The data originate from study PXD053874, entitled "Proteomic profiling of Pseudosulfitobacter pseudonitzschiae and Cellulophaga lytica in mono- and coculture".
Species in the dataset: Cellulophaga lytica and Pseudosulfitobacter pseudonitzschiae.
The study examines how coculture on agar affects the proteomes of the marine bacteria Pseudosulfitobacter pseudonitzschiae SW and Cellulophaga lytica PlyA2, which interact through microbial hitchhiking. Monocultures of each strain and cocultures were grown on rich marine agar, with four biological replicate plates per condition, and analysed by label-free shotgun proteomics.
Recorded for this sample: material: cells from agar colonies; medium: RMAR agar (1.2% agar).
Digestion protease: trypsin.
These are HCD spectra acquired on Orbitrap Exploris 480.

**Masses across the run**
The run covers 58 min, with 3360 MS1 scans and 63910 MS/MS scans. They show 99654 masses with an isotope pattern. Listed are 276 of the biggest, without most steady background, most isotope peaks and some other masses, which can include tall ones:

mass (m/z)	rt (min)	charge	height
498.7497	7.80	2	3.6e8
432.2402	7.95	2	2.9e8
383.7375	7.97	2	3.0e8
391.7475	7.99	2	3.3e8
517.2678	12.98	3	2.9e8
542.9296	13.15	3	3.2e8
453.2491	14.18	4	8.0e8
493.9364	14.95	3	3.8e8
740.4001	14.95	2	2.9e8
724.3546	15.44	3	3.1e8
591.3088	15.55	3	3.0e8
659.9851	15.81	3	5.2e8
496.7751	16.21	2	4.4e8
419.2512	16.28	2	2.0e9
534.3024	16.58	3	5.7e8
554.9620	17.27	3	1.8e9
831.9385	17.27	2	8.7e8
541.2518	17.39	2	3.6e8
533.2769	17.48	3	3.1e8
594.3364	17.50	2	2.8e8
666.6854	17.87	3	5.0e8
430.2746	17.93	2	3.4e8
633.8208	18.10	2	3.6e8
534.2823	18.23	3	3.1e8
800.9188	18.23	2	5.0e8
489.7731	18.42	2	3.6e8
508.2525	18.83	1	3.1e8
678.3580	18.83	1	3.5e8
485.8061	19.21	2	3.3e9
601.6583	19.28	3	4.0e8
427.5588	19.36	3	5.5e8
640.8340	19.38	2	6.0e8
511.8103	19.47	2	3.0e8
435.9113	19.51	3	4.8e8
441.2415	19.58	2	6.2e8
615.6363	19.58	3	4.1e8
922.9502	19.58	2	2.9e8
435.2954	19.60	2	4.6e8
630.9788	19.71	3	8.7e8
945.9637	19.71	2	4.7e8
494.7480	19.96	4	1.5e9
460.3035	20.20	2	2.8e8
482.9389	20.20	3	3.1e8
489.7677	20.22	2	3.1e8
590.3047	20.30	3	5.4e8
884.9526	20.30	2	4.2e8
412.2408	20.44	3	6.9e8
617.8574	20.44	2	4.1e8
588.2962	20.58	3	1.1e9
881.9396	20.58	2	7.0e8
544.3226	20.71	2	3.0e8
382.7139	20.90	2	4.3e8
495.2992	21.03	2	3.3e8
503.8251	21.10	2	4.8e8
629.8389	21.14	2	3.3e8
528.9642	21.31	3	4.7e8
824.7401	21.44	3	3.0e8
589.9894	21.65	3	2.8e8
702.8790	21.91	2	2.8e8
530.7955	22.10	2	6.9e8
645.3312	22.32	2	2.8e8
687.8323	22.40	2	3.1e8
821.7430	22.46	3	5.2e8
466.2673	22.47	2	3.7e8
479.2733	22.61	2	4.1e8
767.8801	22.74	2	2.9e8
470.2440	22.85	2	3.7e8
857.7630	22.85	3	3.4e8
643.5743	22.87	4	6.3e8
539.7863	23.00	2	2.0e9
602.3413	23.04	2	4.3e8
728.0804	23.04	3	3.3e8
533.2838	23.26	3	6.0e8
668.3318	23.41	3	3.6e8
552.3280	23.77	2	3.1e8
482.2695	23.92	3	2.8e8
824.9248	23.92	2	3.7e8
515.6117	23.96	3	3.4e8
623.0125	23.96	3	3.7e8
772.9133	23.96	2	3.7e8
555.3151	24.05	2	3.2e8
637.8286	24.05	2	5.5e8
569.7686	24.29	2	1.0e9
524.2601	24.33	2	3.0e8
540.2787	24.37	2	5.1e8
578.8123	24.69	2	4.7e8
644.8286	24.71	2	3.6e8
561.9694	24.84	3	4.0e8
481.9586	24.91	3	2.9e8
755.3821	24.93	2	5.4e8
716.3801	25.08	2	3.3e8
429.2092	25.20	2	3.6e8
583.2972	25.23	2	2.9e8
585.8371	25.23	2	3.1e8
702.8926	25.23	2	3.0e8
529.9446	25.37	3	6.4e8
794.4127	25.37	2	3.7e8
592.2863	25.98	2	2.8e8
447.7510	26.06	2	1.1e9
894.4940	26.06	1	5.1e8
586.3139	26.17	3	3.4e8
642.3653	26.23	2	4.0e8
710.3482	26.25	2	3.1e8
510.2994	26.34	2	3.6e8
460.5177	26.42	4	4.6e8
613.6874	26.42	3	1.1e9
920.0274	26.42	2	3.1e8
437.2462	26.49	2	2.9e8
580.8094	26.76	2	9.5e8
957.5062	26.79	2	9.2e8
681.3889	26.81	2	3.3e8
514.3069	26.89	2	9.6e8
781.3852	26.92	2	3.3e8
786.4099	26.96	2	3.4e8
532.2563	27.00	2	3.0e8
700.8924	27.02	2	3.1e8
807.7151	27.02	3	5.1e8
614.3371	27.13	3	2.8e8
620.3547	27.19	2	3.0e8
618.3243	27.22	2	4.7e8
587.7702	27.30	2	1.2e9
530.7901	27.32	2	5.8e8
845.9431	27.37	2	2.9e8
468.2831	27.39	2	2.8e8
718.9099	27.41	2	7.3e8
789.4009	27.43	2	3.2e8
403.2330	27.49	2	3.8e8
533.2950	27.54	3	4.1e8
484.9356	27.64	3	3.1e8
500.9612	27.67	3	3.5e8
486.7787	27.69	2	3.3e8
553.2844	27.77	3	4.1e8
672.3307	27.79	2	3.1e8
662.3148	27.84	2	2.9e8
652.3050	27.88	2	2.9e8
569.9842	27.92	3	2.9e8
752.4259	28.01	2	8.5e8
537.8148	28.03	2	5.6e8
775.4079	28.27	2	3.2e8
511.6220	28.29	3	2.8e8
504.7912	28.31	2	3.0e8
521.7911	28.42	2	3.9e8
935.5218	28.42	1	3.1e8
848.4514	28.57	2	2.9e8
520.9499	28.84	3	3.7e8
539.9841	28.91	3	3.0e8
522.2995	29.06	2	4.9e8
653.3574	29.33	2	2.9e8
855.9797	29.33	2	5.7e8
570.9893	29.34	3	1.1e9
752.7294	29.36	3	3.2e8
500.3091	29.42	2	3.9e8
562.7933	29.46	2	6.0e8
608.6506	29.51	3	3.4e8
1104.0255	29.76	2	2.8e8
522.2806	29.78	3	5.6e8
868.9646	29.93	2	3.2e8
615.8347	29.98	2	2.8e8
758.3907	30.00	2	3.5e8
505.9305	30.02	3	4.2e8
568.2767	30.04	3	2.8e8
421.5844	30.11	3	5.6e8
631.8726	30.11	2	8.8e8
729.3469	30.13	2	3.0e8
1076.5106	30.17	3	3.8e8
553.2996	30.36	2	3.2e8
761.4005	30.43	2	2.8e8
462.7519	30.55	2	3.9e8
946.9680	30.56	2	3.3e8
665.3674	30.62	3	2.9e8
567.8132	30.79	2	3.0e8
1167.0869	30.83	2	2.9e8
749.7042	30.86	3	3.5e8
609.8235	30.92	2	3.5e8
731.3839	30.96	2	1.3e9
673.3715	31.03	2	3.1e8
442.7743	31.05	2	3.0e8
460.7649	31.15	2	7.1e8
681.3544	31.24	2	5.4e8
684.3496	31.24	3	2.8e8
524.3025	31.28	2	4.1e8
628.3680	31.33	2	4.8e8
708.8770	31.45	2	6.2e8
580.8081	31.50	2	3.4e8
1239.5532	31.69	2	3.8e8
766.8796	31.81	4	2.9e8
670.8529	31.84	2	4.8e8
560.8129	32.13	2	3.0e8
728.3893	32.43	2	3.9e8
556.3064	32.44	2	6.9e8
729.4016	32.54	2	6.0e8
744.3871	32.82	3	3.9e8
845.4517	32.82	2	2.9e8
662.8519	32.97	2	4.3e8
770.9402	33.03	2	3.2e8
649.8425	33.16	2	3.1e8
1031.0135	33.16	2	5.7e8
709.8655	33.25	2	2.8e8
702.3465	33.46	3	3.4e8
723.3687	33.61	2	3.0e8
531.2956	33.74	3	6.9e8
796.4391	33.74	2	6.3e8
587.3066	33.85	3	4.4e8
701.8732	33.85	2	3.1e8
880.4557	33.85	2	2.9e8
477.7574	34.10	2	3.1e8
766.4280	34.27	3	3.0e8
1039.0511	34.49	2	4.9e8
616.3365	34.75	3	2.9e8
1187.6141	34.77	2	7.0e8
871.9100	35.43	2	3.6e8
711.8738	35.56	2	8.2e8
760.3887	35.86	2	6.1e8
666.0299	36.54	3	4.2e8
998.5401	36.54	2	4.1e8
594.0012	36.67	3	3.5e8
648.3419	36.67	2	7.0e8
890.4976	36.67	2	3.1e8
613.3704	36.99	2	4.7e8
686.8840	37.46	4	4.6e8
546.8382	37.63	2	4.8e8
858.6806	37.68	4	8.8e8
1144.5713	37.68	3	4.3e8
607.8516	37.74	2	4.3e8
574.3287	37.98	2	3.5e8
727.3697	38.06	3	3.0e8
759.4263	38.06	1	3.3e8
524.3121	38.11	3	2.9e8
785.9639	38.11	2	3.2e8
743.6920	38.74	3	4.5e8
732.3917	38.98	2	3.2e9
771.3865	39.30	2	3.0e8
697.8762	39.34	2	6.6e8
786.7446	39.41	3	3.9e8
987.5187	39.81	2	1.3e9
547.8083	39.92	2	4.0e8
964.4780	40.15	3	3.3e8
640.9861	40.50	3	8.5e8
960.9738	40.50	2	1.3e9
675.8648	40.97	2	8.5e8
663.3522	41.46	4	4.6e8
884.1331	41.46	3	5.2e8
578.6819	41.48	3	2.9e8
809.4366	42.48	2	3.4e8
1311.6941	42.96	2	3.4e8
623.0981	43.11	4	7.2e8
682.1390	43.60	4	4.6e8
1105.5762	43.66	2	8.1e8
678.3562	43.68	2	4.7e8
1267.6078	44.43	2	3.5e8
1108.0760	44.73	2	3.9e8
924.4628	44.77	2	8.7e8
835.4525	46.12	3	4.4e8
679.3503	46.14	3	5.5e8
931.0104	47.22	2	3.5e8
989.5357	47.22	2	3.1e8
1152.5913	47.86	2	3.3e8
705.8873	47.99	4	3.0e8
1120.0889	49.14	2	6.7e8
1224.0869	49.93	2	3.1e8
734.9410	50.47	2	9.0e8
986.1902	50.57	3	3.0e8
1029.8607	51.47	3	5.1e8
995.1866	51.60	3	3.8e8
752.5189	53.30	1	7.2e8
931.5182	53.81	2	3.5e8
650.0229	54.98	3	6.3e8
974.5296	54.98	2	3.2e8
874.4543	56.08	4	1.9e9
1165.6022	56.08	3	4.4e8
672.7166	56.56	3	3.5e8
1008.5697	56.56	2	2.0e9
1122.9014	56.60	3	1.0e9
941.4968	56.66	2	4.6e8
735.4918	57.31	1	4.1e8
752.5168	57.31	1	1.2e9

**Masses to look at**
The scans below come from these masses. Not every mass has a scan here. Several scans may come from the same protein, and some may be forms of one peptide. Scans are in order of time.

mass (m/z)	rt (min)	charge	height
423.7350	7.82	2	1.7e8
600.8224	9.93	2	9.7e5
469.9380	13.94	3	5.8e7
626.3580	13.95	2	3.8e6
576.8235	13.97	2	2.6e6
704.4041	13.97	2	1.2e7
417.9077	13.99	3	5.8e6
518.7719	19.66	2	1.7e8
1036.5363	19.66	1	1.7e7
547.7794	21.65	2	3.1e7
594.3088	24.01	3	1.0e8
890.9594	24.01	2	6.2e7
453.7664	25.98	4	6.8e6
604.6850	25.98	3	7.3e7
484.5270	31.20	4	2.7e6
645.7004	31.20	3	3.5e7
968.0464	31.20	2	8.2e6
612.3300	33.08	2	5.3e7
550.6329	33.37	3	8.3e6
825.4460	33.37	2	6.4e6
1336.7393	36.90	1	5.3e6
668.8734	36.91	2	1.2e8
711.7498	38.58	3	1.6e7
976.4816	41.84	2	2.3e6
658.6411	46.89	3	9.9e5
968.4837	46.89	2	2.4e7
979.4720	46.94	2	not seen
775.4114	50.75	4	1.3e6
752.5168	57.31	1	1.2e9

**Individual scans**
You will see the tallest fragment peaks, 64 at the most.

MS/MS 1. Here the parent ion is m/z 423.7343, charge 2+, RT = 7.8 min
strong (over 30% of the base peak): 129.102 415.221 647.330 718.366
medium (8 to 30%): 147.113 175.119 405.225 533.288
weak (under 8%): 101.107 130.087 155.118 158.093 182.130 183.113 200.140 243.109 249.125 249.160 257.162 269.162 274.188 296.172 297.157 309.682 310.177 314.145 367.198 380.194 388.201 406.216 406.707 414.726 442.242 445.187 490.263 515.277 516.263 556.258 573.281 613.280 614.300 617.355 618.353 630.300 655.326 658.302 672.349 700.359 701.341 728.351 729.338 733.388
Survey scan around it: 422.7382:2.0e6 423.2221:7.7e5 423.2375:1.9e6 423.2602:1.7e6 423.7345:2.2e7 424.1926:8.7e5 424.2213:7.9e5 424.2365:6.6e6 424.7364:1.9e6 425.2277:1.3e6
Peak identities:
101.107 → a1
158.093 → y1-NH3
175.119 → y1
182.130 → b2-H2O
183.113 → b2-NH3
200.140 → b2
243.109 → int. NQ
257.162 → y2-NH3
274.188 → y2
296.172 → b3-H2O
297.157 → b3-NH3
314.145 → int. ANQ
388.201 → y3-NH3
405.225 → y3
414.726 → precursor-H2O 2+
415.221 → precursor-NH3 2+
442.242 → b4
445.187 → int. ANQM
515.277 → y4-H2O
516.263 → y4-NH3
533.288 → y4
556.258 → b5-NH3
573.281 → b5
630.300 → y5-NH3
647.330 → y5
655.326 → b6-NH3
672.349 → b6
701.341 → y6-NH3
718.366 → y6
Top candidate: KANQMVR
Estimated confidence: 0.99

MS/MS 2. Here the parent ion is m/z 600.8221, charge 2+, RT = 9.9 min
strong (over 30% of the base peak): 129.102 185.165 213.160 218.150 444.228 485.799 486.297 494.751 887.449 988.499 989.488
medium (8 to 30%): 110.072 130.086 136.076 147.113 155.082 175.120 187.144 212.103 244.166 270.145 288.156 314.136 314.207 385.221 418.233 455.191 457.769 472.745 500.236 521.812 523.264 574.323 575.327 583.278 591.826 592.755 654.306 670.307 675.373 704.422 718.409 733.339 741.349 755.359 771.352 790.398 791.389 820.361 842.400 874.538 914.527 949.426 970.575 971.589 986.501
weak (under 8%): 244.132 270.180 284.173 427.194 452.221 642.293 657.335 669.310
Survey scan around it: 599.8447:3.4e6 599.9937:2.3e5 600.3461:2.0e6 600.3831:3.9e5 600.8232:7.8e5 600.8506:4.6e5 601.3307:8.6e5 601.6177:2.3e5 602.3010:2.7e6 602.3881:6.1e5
Peak identities:
129.102 → y1-H2O
130.086 → y1-NH3
147.113 → y1
185.165 → a2
213.160 → b2
218.150 → y2
244.132 → int. DK
314.136 → int. TPD
314.207 → b3
418.233 → y4
444.228 → y8 2+
494.751 → y9 2+
591.826 → precursor-H2O 2+
670.307 → int. PDKEAE
675.373 → y6
790.398 → y7
887.449 → y8
988.499 → y9
Top candidate: LVTPDKEAEAK
Estimated confidence: 0.90

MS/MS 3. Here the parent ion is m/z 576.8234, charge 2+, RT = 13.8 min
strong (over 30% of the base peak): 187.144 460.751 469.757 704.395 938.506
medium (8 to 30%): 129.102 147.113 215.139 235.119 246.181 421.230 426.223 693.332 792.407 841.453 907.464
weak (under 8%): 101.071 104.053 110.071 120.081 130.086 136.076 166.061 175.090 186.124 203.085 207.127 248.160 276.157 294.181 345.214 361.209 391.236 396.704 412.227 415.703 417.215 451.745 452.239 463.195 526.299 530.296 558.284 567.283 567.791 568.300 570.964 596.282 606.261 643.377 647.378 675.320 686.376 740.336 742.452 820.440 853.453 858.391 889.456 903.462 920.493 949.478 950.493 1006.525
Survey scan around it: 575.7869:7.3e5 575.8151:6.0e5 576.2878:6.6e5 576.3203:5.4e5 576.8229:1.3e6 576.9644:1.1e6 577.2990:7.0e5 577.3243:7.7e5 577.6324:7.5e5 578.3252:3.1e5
Peak identities:
110.071 → imm. H
129.102 → y1-H2O
130.086 → y1-NH3
147.113 → y1
186.124 → int. GK
187.144 → a2
215.139 → b2
235.119 → int. PH
246.181 → y2
294.181 → b3-H2O
361.209 → y3
412.227 → y8-H2O 2+
421.230 → y8 2+
460.751 → y9-H2O 2+
469.757 → y9 2+
526.299 → y10 2+
647.378 → y6
704.395 → y7
841.453 → y8
889.456 → b9-H2O
907.464 → b9
920.493 → y9-H2O
938.506 → y9
1006.525 → b10
Top candidate: TLPHGTGKDVK
Estimated confidence: 0.99

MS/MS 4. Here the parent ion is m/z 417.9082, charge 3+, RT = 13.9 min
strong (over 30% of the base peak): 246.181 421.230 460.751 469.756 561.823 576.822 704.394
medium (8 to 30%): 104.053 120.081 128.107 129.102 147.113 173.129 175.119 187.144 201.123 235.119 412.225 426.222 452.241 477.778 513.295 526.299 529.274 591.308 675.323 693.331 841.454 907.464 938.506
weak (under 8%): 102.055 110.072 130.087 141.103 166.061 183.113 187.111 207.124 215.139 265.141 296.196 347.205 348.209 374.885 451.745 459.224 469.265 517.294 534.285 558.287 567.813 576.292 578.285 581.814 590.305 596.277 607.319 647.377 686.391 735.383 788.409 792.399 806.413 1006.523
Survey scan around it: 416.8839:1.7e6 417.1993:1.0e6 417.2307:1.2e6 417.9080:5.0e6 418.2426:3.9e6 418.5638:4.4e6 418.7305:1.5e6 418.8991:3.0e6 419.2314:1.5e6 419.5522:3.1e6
Relative to scan 3, the neutral mass is about 99.07 Da heavier. The two peak together, so the shorter may have broken off the longer in the ion source. The peaks in common include that scan's y2, y6, y7, y8, y8 2+, y9, y9 2+ and y10 2+. Shifted by that mass: that scan's b9 to 1006.523 (b10 here).
Peak identities:
110.072 → imm. H
129.102 → y1-H2O
130.087 → y1-NH3
147.113 → y1
173.129 → a2
183.113 → b2-H2O
187.144 → int. TL-CO
201.123 → b2
207.124 → int. PH-CO
215.139 → int. TL
235.119 → int. PH
246.181 → y2
296.196 → b3-H2O
421.230 → y8 2+
460.751 → y9-H2O 2+
469.756 → y9 2+
517.294 → y10-H2O 2+
526.299 → y10 2+
567.813 → y11-H2O 2+
576.822 → y11 2+
647.377 → y6
704.394 → y7
841.454 → y8
938.506 → y9
1006.523 → b10
Top candidate: VTLPHGTGKDVK
Estimated confidence: 0.99

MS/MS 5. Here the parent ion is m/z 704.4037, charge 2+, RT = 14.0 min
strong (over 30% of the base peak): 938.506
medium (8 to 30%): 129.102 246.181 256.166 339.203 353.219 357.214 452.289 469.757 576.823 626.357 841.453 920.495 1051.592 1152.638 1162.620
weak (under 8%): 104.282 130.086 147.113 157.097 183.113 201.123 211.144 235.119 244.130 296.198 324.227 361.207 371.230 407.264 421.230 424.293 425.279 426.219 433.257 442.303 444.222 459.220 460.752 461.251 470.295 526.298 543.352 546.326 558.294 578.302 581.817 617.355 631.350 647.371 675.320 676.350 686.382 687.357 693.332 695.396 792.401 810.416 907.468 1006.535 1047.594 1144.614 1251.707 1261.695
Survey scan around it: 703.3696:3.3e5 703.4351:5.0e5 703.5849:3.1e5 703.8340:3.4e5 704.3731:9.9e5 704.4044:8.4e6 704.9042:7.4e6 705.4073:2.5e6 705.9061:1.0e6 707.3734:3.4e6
Relative to scan 4, the neutral mass is about 156.09 Da heavier. The two peak together, so the shorter may have broken off the longer in the ion source. Shared peaks include that scan's y2, y6, y8, y8 2+, y9, y9 2+, y10 2+ and y11 2+. Moved by the same mass: that scan's b2 to 357.214 (b4 here), b10 to 1162.620 (b12 here).
Peak identities:
129.102 → a2
130.086 → y1-NH3
147.113 → y1
157.097 → b2
183.113 → int. VT-H2O
201.123 → int. VT
211.144 → int. LP
235.119 → int. PH
244.130 → int. KD
246.181 → y2
256.166 → b3
339.203 → b4-H2O
357.214 → b4
361.207 → y3
421.230 → y8 2+
442.303 → a5
452.289 → b5-H2O
460.752 → y9-H2O 2+
469.757 → y9 2+
470.295 → b5
526.298 → y10 2+
546.326 → y5
576.823 → y11 2+
578.302 → int. PHGTGK
581.817 → b12 2+
617.355 → y12-H2O 2+
626.357 → y12 2+
631.350 → b13 2+
647.371 → y6
686.382 → y7-H2O
695.396 → precursor-H2O 2+
841.453 → y8
920.495 → y9-H2O
938.506 → y9
1047.594 → b11
1051.592 → y10
1144.614 → b12-H2O
1152.638 → y11
1162.620 → b12
1251.707 → y12
1261.695 → b13
Top candidate: GVVTLPHGTGKDVK
Estimated confidence: 0.99

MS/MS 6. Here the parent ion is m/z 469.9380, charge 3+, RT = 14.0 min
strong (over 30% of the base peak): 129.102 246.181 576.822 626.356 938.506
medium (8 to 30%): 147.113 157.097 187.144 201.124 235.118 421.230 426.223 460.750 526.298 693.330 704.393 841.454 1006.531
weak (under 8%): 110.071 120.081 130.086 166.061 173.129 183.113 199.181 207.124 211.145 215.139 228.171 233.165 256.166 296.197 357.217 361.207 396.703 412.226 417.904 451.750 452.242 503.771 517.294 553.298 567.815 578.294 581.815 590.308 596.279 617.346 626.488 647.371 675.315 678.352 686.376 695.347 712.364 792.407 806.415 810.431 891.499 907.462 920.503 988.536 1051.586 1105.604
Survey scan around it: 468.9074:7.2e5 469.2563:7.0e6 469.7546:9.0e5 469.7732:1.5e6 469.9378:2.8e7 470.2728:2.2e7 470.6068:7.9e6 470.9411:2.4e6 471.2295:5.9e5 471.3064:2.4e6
The same neutral mass as scan 5, in a different charge state and at about the same time. The peaks in common include that scan's y6, y8, y8 2+, y9, y10, y10 2+, y11 2+ and y12 2+.
Peak identities:
110.071 → imm. H
129.102 → a2
130.086 → y1-NH3
147.113 → y1
157.097 → b2
173.129 → int. VT-CO
183.113 → int. VT-H2O
187.144 → int. TL-CO
201.124 → int. VT
207.124 → int. PH-CO
211.145 → int. LP
215.139 → int. TL
228.171 → a3
235.118 → int. PH
246.181 → y2
256.166 → b3
357.217 → b4
361.207 → y3
412.226 → y8-H2O 2+
417.904 → y12 3+
421.230 → y8 2+
460.750 → y9-H2O 2+
517.294 → y10-H2O 2+
526.298 → y10 2+
567.815 → y11-H2O 2+
576.822 → y11 2+
581.815 → b12 2+
617.346 → y12-H2O 2+
626.356 → y12 2+
647.371 → y6
704.393 → y7
841.454 → y8
920.503 → y9-H2O
938.506 → y9
1051.586 → y10
Top candidate: GVVTLPHGTGKDVK
Estimated confidence: 0.99

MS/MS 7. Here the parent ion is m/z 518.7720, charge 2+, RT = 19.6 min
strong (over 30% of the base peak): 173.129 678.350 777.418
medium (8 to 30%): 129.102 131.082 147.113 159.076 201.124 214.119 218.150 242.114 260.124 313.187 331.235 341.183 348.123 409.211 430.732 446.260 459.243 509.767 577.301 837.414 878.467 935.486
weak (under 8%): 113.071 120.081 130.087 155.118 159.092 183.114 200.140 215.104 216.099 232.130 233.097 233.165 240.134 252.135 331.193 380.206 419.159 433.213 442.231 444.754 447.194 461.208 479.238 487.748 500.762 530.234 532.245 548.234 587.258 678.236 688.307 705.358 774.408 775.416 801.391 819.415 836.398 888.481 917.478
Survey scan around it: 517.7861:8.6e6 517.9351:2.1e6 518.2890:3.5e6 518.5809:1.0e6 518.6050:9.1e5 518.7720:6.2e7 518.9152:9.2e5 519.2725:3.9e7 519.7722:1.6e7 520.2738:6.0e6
Peak identities:
129.102 → y1-H2O
130.087 → y1-NH3
131.082 → a2
147.113 → y1
159.076 → b2
200.140 → y2-H2O
201.124 → y2-NH3
218.150 → y2
232.130 → a3
233.097 → int. TM
242.114 → b3-H2O
260.124 → b3
331.235 → y3
341.183 → b4-H2O
348.123 → int. TMD
380.206 → y7-H2O 2+
430.732 → y8-H2O 2+
433.213 → int. TVTM
442.231 → b5-H2O
446.260 → y4
447.194 → int. VTMD
459.243 → y9-H2O 2+
461.208 → int. TMDI
509.767 → precursor-H2O 2+
577.301 → y5
678.350 → y6
777.418 → y7
878.467 → y8
917.478 → y9-H2O
935.486 → y9
Top candidate: TGTVTMDIAK
Estimated confidence: 0.99

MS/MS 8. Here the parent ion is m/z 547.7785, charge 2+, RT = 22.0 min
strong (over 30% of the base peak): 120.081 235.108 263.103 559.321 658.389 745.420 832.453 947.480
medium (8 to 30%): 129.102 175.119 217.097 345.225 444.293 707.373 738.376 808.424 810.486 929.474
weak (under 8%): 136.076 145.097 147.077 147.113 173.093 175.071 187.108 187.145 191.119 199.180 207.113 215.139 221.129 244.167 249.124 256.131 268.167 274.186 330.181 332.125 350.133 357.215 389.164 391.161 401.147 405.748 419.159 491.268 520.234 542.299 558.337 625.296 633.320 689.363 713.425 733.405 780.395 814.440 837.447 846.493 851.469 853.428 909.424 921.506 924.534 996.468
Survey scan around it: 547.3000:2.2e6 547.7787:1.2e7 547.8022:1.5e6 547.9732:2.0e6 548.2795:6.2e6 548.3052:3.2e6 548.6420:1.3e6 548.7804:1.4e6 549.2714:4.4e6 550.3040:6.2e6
Peak identities:
120.081 → imm. F
147.077 → int. SS-CO
175.071 → int. SS
175.119 → y1
187.108 → int. SV
235.108 → a2
263.103 → b2
274.186 → y2
332.125 → b3-H2O
345.225 → y3
350.133 → b3
389.164 → int. DSSV
419.159 → b4-H2O
444.293 → y4
542.299 → y5-NH3
559.321 → y5
658.389 → y6
745.420 → y7
814.440 → y8-H2O
832.453 → y8
929.474 → y9-H2O
947.480 → y9
Top candidate: FDSSVDVAVR
Estimated confidence: 0.99

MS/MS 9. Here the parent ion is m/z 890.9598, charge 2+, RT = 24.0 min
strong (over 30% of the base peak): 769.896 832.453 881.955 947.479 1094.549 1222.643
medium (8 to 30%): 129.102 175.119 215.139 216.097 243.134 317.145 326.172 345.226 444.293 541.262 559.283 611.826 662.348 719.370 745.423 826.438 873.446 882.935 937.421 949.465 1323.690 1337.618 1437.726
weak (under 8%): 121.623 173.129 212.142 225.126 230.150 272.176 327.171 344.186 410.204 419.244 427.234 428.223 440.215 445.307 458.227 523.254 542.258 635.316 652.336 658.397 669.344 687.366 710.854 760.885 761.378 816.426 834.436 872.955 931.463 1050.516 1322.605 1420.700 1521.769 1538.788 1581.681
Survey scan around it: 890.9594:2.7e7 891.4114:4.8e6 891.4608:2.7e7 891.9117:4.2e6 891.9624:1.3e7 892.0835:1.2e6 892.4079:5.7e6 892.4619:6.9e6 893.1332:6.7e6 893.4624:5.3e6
Relative to scan 8, the neutral mass is about 686.36 Da heavier. The peaks in common include that scan's y1, y3, y4, y7, y8 and y9. Shifted by that mass: scan 8's b2 to 949.465 (b8 here).
Peak identities:
175.119 → y1
215.139 → a2
216.097 → int. TN
225.126 → b2-H2O
230.150 → int. TK
243.134 → b2
317.145 → int. TNT
326.172 → b3-H2O
344.186 → b3
345.226 → y3
440.215 → b4-H2O
444.293 → y4
458.227 → b4
541.262 → b5-H2O
611.826 → y11 2+
662.348 → y12 2+
687.366 → b6
710.854 → y13-NH3 2+
719.370 → y13 2+
745.423 → y7
760.885 → y14-H2O 2+
761.378 → y14-NH3 2+
769.896 → y14 2+
816.426 → b7-H2O
826.438 → y15 2+
832.453 → y8
834.436 → b7
881.955 → precursor-H2O 2+
947.479 → y9
949.465 → b8
1094.549 → y10
1222.643 → y11
1323.690 → y12
1337.618 → b12
1420.700 → y13-NH3
1437.726 → y13
1521.769 → y14-NH3
1538.788 → y14
Top candidate: EITNTKFDSSVDVAVR
Estimated confidence: 0.99

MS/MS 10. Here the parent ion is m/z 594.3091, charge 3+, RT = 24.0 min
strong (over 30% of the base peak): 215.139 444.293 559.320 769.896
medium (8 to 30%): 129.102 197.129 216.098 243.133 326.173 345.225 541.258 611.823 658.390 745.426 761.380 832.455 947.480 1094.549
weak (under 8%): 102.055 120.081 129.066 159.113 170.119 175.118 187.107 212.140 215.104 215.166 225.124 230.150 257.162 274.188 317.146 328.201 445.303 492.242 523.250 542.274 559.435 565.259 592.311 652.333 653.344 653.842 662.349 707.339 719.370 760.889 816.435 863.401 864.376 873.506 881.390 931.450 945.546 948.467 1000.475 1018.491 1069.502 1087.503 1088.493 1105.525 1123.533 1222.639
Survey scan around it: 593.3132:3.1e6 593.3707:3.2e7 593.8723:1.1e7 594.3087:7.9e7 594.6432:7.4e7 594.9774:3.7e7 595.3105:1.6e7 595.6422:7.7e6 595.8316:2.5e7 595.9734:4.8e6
The same neutral mass as scan 9, at another charge and at about the same time. Recurring here: that scan's y8, y9, y10, y11, y11 2+, y12 2+, y13 2+ and y14 2+.
Peak identities:
102.055 → a1
120.081 → imm. F
159.113 → int. SV-CO
175.118 → y1
187.107 → int. SV
212.140 → int. TK-H2O
215.104 → int. VD
215.139 → a2
216.098 → int. TN
225.124 → b2-H2O
230.150 → int. TK
243.133 → b2
257.162 → y2-NH3
274.188 → y2
317.146 → int. TNT
326.173 → b3-H2O
328.201 → y3-NH3
345.225 → y3
444.293 → y4
541.258 → b5-H2O
559.320 → y5
611.823 → y11 2+
653.344 → y12-H2O 2+
653.842 → y12-NH3 2+
658.390 → y6
662.349 → y12 2+
719.370 → y13 2+
745.426 → y7
760.889 → y14-H2O 2+
761.380 → y14-NH3 2+
769.896 → y14 2+
816.435 → b7-H2O
832.455 → y8
931.450 → b8-H2O
947.480 → y9
1018.491 → b9-H2O
1094.549 → y10
1105.525 → b10-H2O
1123.533 → b10
1222.639 → y11
Top candidate: EITNTKFDSSVDVAVR
Estimated confidence: 0.99

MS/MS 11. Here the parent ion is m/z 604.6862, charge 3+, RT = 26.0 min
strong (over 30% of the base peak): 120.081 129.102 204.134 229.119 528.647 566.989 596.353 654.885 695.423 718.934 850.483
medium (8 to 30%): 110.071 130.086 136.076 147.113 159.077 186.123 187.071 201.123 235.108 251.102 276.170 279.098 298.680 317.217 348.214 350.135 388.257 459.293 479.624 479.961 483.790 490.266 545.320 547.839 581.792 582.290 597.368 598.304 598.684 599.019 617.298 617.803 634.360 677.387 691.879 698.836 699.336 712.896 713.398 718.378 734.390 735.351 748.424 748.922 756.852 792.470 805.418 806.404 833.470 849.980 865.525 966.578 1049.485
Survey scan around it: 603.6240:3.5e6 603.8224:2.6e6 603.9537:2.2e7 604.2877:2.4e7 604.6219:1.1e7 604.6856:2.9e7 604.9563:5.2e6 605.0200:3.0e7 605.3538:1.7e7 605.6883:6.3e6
Peak identities:
110.071 → imm. H
120.081 → imm. F
129.102 → y1-H2O
130.086 → y1-NH3
147.113 → y1
159.077 → int. TG
186.123 → y2-H2O
201.123 → a2
204.134 → y2
229.119 → b2
276.170 → int. FK
298.680 → y6 2+
317.217 → y3
348.214 → y7 2+
388.257 → y4
459.293 → y5
479.624 → y14 3+
479.961 → y14 3+ iso1
483.790 → y10 2+
490.266 → int. DFKV
528.647 → y15 3+
547.839 → y11 2+
566.989 → y16 3+
596.353 → y6
598.684 → precursor-H2O 3+
599.019 → precursor-H2O 3+ iso1
654.885 → y13 2+
677.387 → b12 2+
695.423 → y7
712.896 → b13 2+
713.398 → b13 2+ iso1
718.378 → b6
718.934 → y14 2+
748.424 → b14 2+
748.922 → b14 2+ iso1
792.470 → y15 2+
833.470 → b16 2+
849.980 → y16 2+
850.483 → y16 2+ iso1
865.525 → y9
966.578 → y10
Top candidate: IDFKVDKTGIVHAAIGK
Estimated confidence: 0.99

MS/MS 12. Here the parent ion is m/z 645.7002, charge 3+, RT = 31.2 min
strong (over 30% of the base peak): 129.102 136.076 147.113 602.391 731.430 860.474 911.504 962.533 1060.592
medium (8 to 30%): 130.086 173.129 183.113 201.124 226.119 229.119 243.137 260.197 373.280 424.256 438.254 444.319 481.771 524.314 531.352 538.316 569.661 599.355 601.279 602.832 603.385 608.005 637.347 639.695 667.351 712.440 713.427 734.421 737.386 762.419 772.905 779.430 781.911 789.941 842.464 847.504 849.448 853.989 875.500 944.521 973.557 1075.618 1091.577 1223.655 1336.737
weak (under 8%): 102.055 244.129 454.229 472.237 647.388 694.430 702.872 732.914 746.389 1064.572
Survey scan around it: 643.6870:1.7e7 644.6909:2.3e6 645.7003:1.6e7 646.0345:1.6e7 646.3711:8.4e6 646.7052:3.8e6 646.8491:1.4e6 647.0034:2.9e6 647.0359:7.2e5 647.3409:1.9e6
Peak identities:
102.055 → imm. E
129.102 → y1-H2O
130.086 → y1-NH3
136.076 → imm. Y
147.113 → y1
201.124 → a2
229.119 → b2
244.129 → int. DK
260.197 → y2
373.280 → y3
438.254 → b7 2+
444.319 → y4
454.229 → b4-NH3
481.771 → b8 2+
531.352 → y5
538.316 → b9 2+
569.661 → y15 3+
599.355 → b5
602.391 → y6
602.832 → b10 2+
608.005 → y16 3+
639.695 → precursor-H2O 3+
667.351 → b11 2+
694.430 → b6-H2O
702.872 → b12 2+
712.440 → b6
713.427 → y7-H2O
731.430 → y7
732.914 → y13 2+
737.386 → b13-H2O 2+
746.389 → b13 2+
772.905 → b14-H2O 2+
781.911 → b14 2+
789.941 → y14 2+
842.464 → y8-H2O
847.504 → a7
853.989 → y15 2+
860.474 → y8
875.500 → b7
911.504 → y16 2+
944.521 → b8-H2O
962.533 → b8
973.557 → y9
1060.592 → y10
1075.618 → b9
1223.655 → y11
1336.737 → y12
Top candidate: IDKNKLYSLEEASALIK
Estimated confidence: 0.99

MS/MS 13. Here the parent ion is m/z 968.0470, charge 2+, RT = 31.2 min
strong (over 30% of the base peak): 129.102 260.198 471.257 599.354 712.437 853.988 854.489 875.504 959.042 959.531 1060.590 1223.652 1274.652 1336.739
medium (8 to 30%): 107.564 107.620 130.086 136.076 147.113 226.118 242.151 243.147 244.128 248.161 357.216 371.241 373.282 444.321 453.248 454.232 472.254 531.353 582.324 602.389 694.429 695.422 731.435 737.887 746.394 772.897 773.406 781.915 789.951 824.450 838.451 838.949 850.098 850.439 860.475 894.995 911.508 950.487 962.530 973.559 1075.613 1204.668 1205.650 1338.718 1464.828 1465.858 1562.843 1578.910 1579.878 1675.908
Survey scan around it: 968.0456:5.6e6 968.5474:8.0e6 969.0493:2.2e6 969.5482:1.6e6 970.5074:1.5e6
The same neutral mass as scan 12, in a different charge state and at about the same time. The peaks in common include scan 12's y8, y9, y10, y11, y12, y14 2+, y15 2+ and y16 2+.
Peak identities:
129.102 → y1-H2O
130.086 → y1-NH3
136.076 → imm. Y
147.113 → y1
243.147 → int. KN
244.128 → int. DK
260.198 → y2
357.216 → b3
371.241 → int. KNK
373.282 → y3
444.321 → y4
453.248 → b4-H2O
454.232 → b4-NH3
471.257 → b4
531.353 → y5
582.324 → b5-NH3
599.354 → b5
602.389 → y6
694.429 → b6-H2O
695.422 → b6-NH3
712.437 → b6
731.435 → y7
737.887 → b13-NH3 2+
746.394 → b13 2+
772.897 → b14-H2O 2+
773.406 → b14-NH3 2+
781.915 → b14 2+
789.951 → y14 2+
838.451 → b15 2+
838.949 → b15 2+ iso1
853.988 → y15 2+
854.489 → y15 2+ iso1
860.475 → y8
875.504 → b7
894.995 → b16 2+
911.508 → y16 2+
959.042 → precursor-H2O 2+
959.531 → precursor-NH3 2+
962.530 → b8
973.559 → y9
1060.590 → y10
1075.613 → b9
1204.668 → b10
1205.650 → y11-H2O
1223.652 → y11
1336.739 → y12
1464.828 → y13
1675.908 → b15
Top candidate: IDKNKLYSLEEASALIK
Estimated confidence: 0.99

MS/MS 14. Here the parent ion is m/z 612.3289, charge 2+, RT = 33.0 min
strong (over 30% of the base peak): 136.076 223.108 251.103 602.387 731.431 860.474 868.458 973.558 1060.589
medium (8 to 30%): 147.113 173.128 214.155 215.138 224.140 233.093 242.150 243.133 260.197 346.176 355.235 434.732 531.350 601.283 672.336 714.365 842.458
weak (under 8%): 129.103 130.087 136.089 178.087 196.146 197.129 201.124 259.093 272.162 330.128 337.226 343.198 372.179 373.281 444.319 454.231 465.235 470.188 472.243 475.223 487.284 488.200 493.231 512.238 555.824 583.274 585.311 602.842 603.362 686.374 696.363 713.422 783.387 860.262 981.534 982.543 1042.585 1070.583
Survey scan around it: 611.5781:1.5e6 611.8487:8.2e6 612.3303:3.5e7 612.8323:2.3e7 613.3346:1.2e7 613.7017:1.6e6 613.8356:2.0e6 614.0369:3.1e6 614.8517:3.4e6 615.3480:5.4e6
Compared with scan 12, this peptide measures about 711.44 Da lighter. The peaks in common include scan 12's y3, y4, y5, y6, y7, y8, y9 and y10. Shifted by that mass: that scan's b8 to 251.103 (b2 here).
Peak identities:
129.103 → y1-H2O
130.087 → y1-NH3
136.076 → imm. Y
147.113 → y1
173.128 → int. SL-CO
201.124 → int. SL
215.138 → int. LE-CO
223.108 → a2
233.093 → b2-H2O
243.133 → int. LE
251.103 → b2
259.093 → int. EE
260.197 → y2
272.162 → int. SAL
330.128 → int. EEA
343.198 → int. ASAL
346.176 → b3-H2O
372.179 → int. LEE
373.281 → y3
444.319 → y4
465.235 → a4
475.223 → b4-H2O
487.284 → y9 2+
493.231 → b4
531.350 → y5
602.387 → y6
713.422 → y7-H2O
731.431 → y7
842.458 → y8-H2O
860.474 → y8
973.558 → y9
1042.585 → y10-H2O
1060.589 → y10
Top candidate: YSLEEASALIK
Estimated confidence: 0.99

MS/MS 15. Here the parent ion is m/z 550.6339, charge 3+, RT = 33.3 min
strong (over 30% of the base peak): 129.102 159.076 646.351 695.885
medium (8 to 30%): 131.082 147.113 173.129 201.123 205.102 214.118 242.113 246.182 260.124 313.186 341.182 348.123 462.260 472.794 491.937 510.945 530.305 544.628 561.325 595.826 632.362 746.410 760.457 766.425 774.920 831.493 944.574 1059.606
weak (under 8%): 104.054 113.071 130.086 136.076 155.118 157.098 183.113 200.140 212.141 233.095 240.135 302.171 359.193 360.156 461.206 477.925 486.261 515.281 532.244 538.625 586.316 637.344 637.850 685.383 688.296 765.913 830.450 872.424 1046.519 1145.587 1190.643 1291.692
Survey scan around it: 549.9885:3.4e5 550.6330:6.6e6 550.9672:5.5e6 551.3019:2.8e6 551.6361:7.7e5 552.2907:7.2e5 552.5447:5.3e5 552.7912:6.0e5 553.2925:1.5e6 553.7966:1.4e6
Against scan 7, this peptide measures about 613.35 Da heavier. Shared peaks include scan 7's b2, b3 and y1. Moved by the same mass: that scan's y2 to 831.493 (y8 here), y3 to 944.574 (y9 here), y4 to 1059.606 (y10 here), y5 to 1190.643 (y11 here), y6 to 1291.692 (y12 here).
Peak identities:
104.054 → imm. M
129.102 → y1-H2O
130.086 → y1-NH3
131.082 → a2
147.113 → y1
159.076 → b2
173.129 → int. TV-CO
183.113 → int. TV-H2O
200.140 → int. AK
201.123 → int. TV
205.102 → int. TM-CO
233.095 → int. TM
242.113 → b3-H2O
246.182 → y2
260.124 → b3
302.171 → int. TVT
341.182 → b4-H2O
348.123 → int. TMD
359.193 → b4
360.156 → int. MDI
461.206 → int. TMDI
462.260 → y4
472.794 → y9 2+
530.305 → y10 2+
544.628 → precursor-H2O 3+
561.325 → y5
595.826 → y11 2+
632.362 → y6
637.344 → y12-H2O 2+
637.850 → y12-H2O 2+ iso1
646.351 → y12 2+
688.296 → b7-H2O
695.885 → y13 2+
746.410 → y14 2+
760.457 → y7
765.913 → y15-H2O 2+
774.920 → y15 2+
831.493 → y8
872.424 → b9-H2O
944.574 → y9
1059.606 → y10
1190.643 → y11
1291.692 → y12
Top candidate: TGTVTMDIAKAVSEVK
Estimated confidence: 0.99

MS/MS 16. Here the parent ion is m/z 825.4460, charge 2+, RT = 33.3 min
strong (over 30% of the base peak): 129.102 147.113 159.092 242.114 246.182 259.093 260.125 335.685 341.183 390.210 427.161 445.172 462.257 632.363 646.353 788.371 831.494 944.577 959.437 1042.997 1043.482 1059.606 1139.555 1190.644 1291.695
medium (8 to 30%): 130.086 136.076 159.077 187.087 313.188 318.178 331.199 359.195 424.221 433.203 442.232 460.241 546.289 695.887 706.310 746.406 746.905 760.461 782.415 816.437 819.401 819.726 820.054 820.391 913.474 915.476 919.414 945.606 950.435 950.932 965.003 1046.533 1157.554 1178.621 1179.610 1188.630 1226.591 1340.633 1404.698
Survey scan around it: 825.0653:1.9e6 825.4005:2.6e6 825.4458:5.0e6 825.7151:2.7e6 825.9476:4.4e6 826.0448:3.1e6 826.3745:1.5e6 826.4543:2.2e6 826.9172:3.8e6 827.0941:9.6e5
Same neutral mass as scan 15, in a different charge state and at about the same time. The peaks in common include scan 15's y8, y9, y10, y11, y12, y12 2+, y13 2+ and y14 2+.
Peak identities:
129.102 → y1-H2O
130.086 → y1-NH3
147.113 → y1
159.077 → b2
242.114 → b3-H2O
246.182 → y2
260.125 → b3
331.199 → a4
341.183 → b4-H2O
359.195 → b4
442.232 → b5-H2O
460.241 → b5
462.257 → y4
632.363 → y6
646.353 → y12 2+
695.887 → y13 2+
706.310 → b7
746.406 → y14 2+
746.905 → y14 2+ iso1
760.461 → y7
816.437 → precursor-H2O 2+
819.401 → b8
831.494 → y8
944.577 → y9
1059.606 → y10
1188.630 → b12
1190.644 → y11
1291.695 → y12
1404.698 → b14
Top candidate: TGTVTMDIAKAVSEVK
Estimated confidence: 0.99

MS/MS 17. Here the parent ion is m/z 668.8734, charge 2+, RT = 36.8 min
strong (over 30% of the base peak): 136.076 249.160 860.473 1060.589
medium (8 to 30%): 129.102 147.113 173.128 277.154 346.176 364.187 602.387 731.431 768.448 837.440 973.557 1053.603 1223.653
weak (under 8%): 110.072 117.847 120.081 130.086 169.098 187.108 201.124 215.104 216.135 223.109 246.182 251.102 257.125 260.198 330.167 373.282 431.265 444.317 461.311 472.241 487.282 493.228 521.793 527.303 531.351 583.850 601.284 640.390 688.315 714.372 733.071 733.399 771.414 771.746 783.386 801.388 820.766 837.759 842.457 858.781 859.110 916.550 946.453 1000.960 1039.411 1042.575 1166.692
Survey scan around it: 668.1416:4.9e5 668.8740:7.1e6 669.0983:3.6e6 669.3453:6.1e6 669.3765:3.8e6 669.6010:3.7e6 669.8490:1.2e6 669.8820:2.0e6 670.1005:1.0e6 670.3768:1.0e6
Against scan 14, the neutral mass is about 113.09 Da heavier. Shared peaks include scan 14's y4, y5, y6, y7, y8, y9, y9 2+ and y10. Shifted by that mass: that scan's b2 to 364.187 (b3 here).
Peak identities:
129.102 → y1-H2O
130.086 → y1-NH3
136.076 → imm. Y
147.113 → y1
173.128 → int. SL-CO
201.124 → int. SL
223.109 → int. YS-CO
249.160 → a2
251.102 → int. YS
260.198 → y2
277.154 → b2
330.167 → int. SLE
346.176 → b3-H2O
364.187 → b3
373.282 → y3
444.317 → y4
487.282 → y9 2+
493.228 → int. YSLE
521.793 → y10-H2O 2+
531.351 → y5
602.387 → y6
731.431 → y7
842.457 → y8-H2O
860.473 → y8
946.453 → b9-H2O
973.557 → y9
1042.575 → y10-H2O
1060.589 → y10
1223.653 → y11
Top candidate: LYSLEEASALIK
Estimated confidence: 0.99
Probably co-isolated: VDM[Oxidation]DSRDFGVGAQILHDLNISKVK (4+), giving b2 215.104, y2 246.182, y4 461.311, y8 916.550, b9 1039.411, y9 1053.603, y10 1166.692

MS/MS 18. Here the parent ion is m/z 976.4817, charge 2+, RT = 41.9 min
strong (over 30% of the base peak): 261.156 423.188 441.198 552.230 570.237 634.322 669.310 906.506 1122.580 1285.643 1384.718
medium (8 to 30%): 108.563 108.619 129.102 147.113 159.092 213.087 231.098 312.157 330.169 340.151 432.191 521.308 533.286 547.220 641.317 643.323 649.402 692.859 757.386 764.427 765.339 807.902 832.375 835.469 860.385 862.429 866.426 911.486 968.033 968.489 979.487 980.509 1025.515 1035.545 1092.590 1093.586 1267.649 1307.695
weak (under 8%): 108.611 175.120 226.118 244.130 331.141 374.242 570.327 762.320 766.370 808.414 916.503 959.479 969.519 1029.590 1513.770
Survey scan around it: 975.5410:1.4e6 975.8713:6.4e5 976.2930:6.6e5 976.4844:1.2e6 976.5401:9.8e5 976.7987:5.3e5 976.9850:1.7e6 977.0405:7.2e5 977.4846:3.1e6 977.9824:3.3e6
Peak identities:
129.102 → y1-H2O
147.113 → y1
159.092 → imm. W
331.141 → b3
432.191 → b4
547.220 → b5
570.327 → y6-CH4SO
634.322 → y6
860.385 → b8
866.426 → y8
979.487 → y9
1092.590 → y10
Top candidate: SGWTDVDVIITMPSVM[Oxidation]GK
Estimated confidence: 0.85

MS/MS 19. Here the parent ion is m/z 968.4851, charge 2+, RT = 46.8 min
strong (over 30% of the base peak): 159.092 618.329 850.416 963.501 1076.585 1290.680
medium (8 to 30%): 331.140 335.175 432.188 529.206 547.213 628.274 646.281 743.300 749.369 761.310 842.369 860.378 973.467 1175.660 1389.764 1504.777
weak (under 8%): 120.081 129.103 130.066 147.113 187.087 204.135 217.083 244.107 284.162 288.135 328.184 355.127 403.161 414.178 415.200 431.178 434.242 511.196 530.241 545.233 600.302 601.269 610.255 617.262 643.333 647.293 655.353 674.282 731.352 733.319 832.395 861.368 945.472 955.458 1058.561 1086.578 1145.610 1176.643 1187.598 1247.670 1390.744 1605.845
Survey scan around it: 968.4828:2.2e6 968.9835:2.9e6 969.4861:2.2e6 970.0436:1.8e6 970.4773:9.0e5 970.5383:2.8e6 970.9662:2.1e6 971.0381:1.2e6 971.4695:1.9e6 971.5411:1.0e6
Relative to scan 18, the neutral mass is about 15.99 Da lighter. Recurring here: that scan's b3, b4, b5, b8 and y1. Moved by the same mass: scan 18's y6 to 618.329, y8 to 850.416, y9 to 963.501, y10 to 1076.585.
Peak identities:
129.103 → y1-H2O
147.113 → y1
159.092 → imm. W
204.135 → y2
217.083 → int. TD
244.107 → int. GW
284.162 → int. PSV
288.135 → int. WT
331.140 → b3
335.175 → y3
403.161 → int. WTD
414.178 → b4-H2O
415.200 → int. MPSV
431.178 → int. TDVD
432.188 → b4
434.242 → y4
529.206 → b5-H2O
547.213 → b5
618.329 → y6
628.274 → b6-H2O
646.281 → b6
731.352 → y7-H2O
733.319 → a7
743.300 → b7-H2O
749.369 → y7
761.310 → b7
842.369 → b8-H2O
850.416 → y8
860.378 → b8
945.472 → a9
955.458 → b9-H2O
963.501 → y9
973.467 → b9
1076.585 → y10
1175.660 → y11
1187.598 → b11
1290.680 → y12
1389.764 → y13
1504.777 → y14
Top candidate: SGWTDVDVIITMPSVMGK
Estimated confidence: 0.99

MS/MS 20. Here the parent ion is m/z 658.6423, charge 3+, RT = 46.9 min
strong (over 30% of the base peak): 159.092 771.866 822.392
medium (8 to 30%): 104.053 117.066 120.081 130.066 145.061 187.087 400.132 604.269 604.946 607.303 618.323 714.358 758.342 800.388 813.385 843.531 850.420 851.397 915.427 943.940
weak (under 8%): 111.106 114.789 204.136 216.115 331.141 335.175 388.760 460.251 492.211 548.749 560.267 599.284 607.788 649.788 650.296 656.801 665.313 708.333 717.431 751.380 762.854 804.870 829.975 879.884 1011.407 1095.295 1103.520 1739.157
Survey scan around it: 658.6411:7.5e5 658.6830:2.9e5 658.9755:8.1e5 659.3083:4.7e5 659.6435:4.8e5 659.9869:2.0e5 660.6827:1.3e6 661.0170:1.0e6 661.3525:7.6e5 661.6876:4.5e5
Against scan 19, the neutral mass is about 37.95 Da heavier. Shared peaks include that scan's b3, y2, y3, y6 and y8. Shifted by that mass: that scan's b9 to 1011.407.
Peak identities:
104.053 → imm. M
117.066 → a2
145.061 → b2
159.092 → imm. W
204.136 → y2
331.141 → b3
335.175 → y3
618.323 → y6
714.358 → y13 2+
762.854 → y14-H2O 2+
771.866 → y14 2+
813.385 → y15-H2O 2+
822.392 → y15 2+
850.420 → y8
915.427 → y16 2+
943.940 → y17 2+
1011.407 → b9
Top candidate: SGWTDVDVIITMPSVMGK plus a calcium ion in place of two protons (+37.947 Da), site not determined
Estimated confidence: 0.90

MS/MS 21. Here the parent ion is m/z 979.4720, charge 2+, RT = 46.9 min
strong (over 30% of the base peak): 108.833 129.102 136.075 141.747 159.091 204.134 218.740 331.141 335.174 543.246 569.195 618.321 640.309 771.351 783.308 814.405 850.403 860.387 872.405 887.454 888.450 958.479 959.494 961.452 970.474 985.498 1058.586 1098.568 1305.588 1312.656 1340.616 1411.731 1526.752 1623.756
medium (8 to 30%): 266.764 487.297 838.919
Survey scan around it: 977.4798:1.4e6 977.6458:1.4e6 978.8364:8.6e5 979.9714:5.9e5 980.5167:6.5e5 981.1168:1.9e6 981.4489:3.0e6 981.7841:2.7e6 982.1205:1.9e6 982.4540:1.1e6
Peak identities: none
Top candidate: none found

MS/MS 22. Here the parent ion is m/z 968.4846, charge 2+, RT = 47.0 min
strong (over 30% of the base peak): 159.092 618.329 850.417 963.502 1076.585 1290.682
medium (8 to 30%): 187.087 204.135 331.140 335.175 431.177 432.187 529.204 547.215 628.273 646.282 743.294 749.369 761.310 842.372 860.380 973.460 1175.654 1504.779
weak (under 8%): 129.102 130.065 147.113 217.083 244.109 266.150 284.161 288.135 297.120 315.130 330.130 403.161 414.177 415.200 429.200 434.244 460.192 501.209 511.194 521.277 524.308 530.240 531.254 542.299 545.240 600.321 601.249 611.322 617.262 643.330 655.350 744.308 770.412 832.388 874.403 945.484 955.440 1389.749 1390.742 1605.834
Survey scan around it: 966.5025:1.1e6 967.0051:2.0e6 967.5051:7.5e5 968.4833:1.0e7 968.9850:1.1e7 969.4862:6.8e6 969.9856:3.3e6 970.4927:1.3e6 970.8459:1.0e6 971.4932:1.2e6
Same precursor as scan 19 and at about the same time. The peaks in common include scan 19's y7, y8, y9, y10, y11, y12, y13 and y14.
Peak identities:
129.102 → y1-H2O
147.113 → y1
159.092 → imm. W
204.135 → y2
217.083 → int. TD
244.109 → int. GW
266.150 → int. PSV-H2O
284.161 → int. PSV
288.135 → int. WT
330.130 → int. DVD
331.140 → b3
335.175 → y3
403.161 → int. WTD
414.177 → b4-H2O
415.200 → int. MPSV
429.200 → int. DVDV
431.177 → int. TDVD
432.187 → b4
434.244 → y4
521.277 → y5
529.204 → b5-H2O
547.215 → b5
600.321 → y6-H2O
618.329 → y6
628.273 → b6-H2O
646.282 → b6
743.294 → b7-H2O
749.369 → y7
761.310 → b7
832.388 → a8
842.372 → b8-H2O
850.417 → y8
860.380 → b8
945.484 → y9-H2O
963.502 → y9
973.460 → b9
1076.585 → y10
1175.654 → y11
1290.682 → y12
1389.749 → y13
1390.742 → y13 iso1
1504.779 → y14
1605.834 → y15
Top candidate: SGWTDVDVIITMPSVMGK
Estimated confidence: 0.99

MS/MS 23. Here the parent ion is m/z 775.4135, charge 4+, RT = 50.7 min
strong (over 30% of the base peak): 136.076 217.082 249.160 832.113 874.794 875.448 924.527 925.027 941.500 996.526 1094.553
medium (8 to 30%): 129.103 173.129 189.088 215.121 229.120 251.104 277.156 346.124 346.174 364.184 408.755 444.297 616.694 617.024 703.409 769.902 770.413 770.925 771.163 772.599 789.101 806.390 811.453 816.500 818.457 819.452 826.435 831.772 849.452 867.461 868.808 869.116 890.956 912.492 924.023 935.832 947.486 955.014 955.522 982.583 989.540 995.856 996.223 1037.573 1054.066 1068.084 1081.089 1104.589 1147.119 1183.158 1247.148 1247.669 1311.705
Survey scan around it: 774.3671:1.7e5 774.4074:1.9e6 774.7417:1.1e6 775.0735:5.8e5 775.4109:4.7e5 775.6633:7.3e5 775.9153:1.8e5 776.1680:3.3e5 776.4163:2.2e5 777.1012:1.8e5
Compared with scan 10, the neutral mass is about 1317.72 Da heavier. Recurring here: that scan's y4, y9, y10 and y14 2+.
Peak identities:
136.076 → imm. Y
249.160 → a2
251.104 → int. YS
277.156 → b2
346.174 → b3-H2O
364.184 → b3
444.297 → y4
769.902 → y14 2+
771.163 → precursor-NH3 4+
806.390 → b7
826.435 → y15 2+
831.772 → y23 3+
832.113 → y23 3+ iso1
874.794 → y24 3+
890.956 → y16 2+
912.492 → y25 3+
941.500 → y26 3+
947.486 → y9
955.014 → y17 2+
955.522 → y17 2+ iso1
995.856 → y27 3+
1068.084 → y19 2+
1094.553 → y10
1147.119 → y21 2+
1247.148 → y23 2+
1311.705 → y24 2+
Top candidate: LYSLEEASALIKEITNTKFDSSVDVAVR
Estimated confidence: 0.99

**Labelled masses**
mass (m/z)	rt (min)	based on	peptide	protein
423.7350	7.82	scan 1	KANQMVR	rplA
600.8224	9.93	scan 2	LVTPDKEAEAK	rplA
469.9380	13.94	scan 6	GVVTLPHGTGKDVK	rplA
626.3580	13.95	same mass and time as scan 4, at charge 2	VTLPHGTGKDVK	rplA
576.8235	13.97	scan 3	TLPHGTGKDVK	rplA
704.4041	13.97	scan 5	GVVTLPHGTGKDVK	rplA
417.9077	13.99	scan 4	VTLPHGTGKDVK	rplA
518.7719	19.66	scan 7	TGTVTMDIAK	rplA
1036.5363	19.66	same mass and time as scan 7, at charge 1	TGTVTMDIAK	rplA
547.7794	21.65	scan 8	FDSSVDVAVR	rplA
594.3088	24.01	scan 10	EITNTKFDSSVDVAVR	rplA
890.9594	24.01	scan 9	EITNTKFDSSVDVAVR	rplA
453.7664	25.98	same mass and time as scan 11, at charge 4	IDFKVDKTGIVHAAIGK	rplA
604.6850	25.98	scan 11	IDFKVDKTGIVHAAIGK	rplA
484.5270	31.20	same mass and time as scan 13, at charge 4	IDKNKLYSLEEASALIK	rplA
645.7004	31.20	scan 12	IDKNKLYSLEEASALIK	rplA
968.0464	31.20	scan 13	IDKNKLYSLEEASALIK	rplA
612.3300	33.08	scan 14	YSLEEASALIK	rplA
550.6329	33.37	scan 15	TGTVTMDIAKAVSEVK	rplA
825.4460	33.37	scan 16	TGTVTMDIAKAVSEVK	rplA
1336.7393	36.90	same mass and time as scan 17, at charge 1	LYSLEEASALIK	rplA
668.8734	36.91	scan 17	LYSLEEASALIK	rplA
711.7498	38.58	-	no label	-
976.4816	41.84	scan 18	SGWTDVDVIITMPSVM[Oxidation]GK	rplA
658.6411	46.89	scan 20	SGWTDVDVIITMPSVMGK with a calcium ion in place of two protons (+37.947 Da); the site is not settled	rplA
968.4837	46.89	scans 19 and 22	SGWTDVDVIITMPSVMGK	rplA
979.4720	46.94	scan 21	no label	-
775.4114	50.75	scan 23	LYSLEEASALIKEITNTKFDSSVDVAVR	rplA
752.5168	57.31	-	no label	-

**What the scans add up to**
- Scans 1, 2, 3, 4, 5, 6, 7, 8, 9, 10, 11, 12, 13, 14, 15, 16, 17, 18, 19, 20, 22 and 23: 15 peptides of Large ribosomal subunit protein uL1 (rplA, F0RA33). These scans cover residues 15-47, 54-74, 78-88, 106-123, 142-157 and 161-177 of its 230 residues.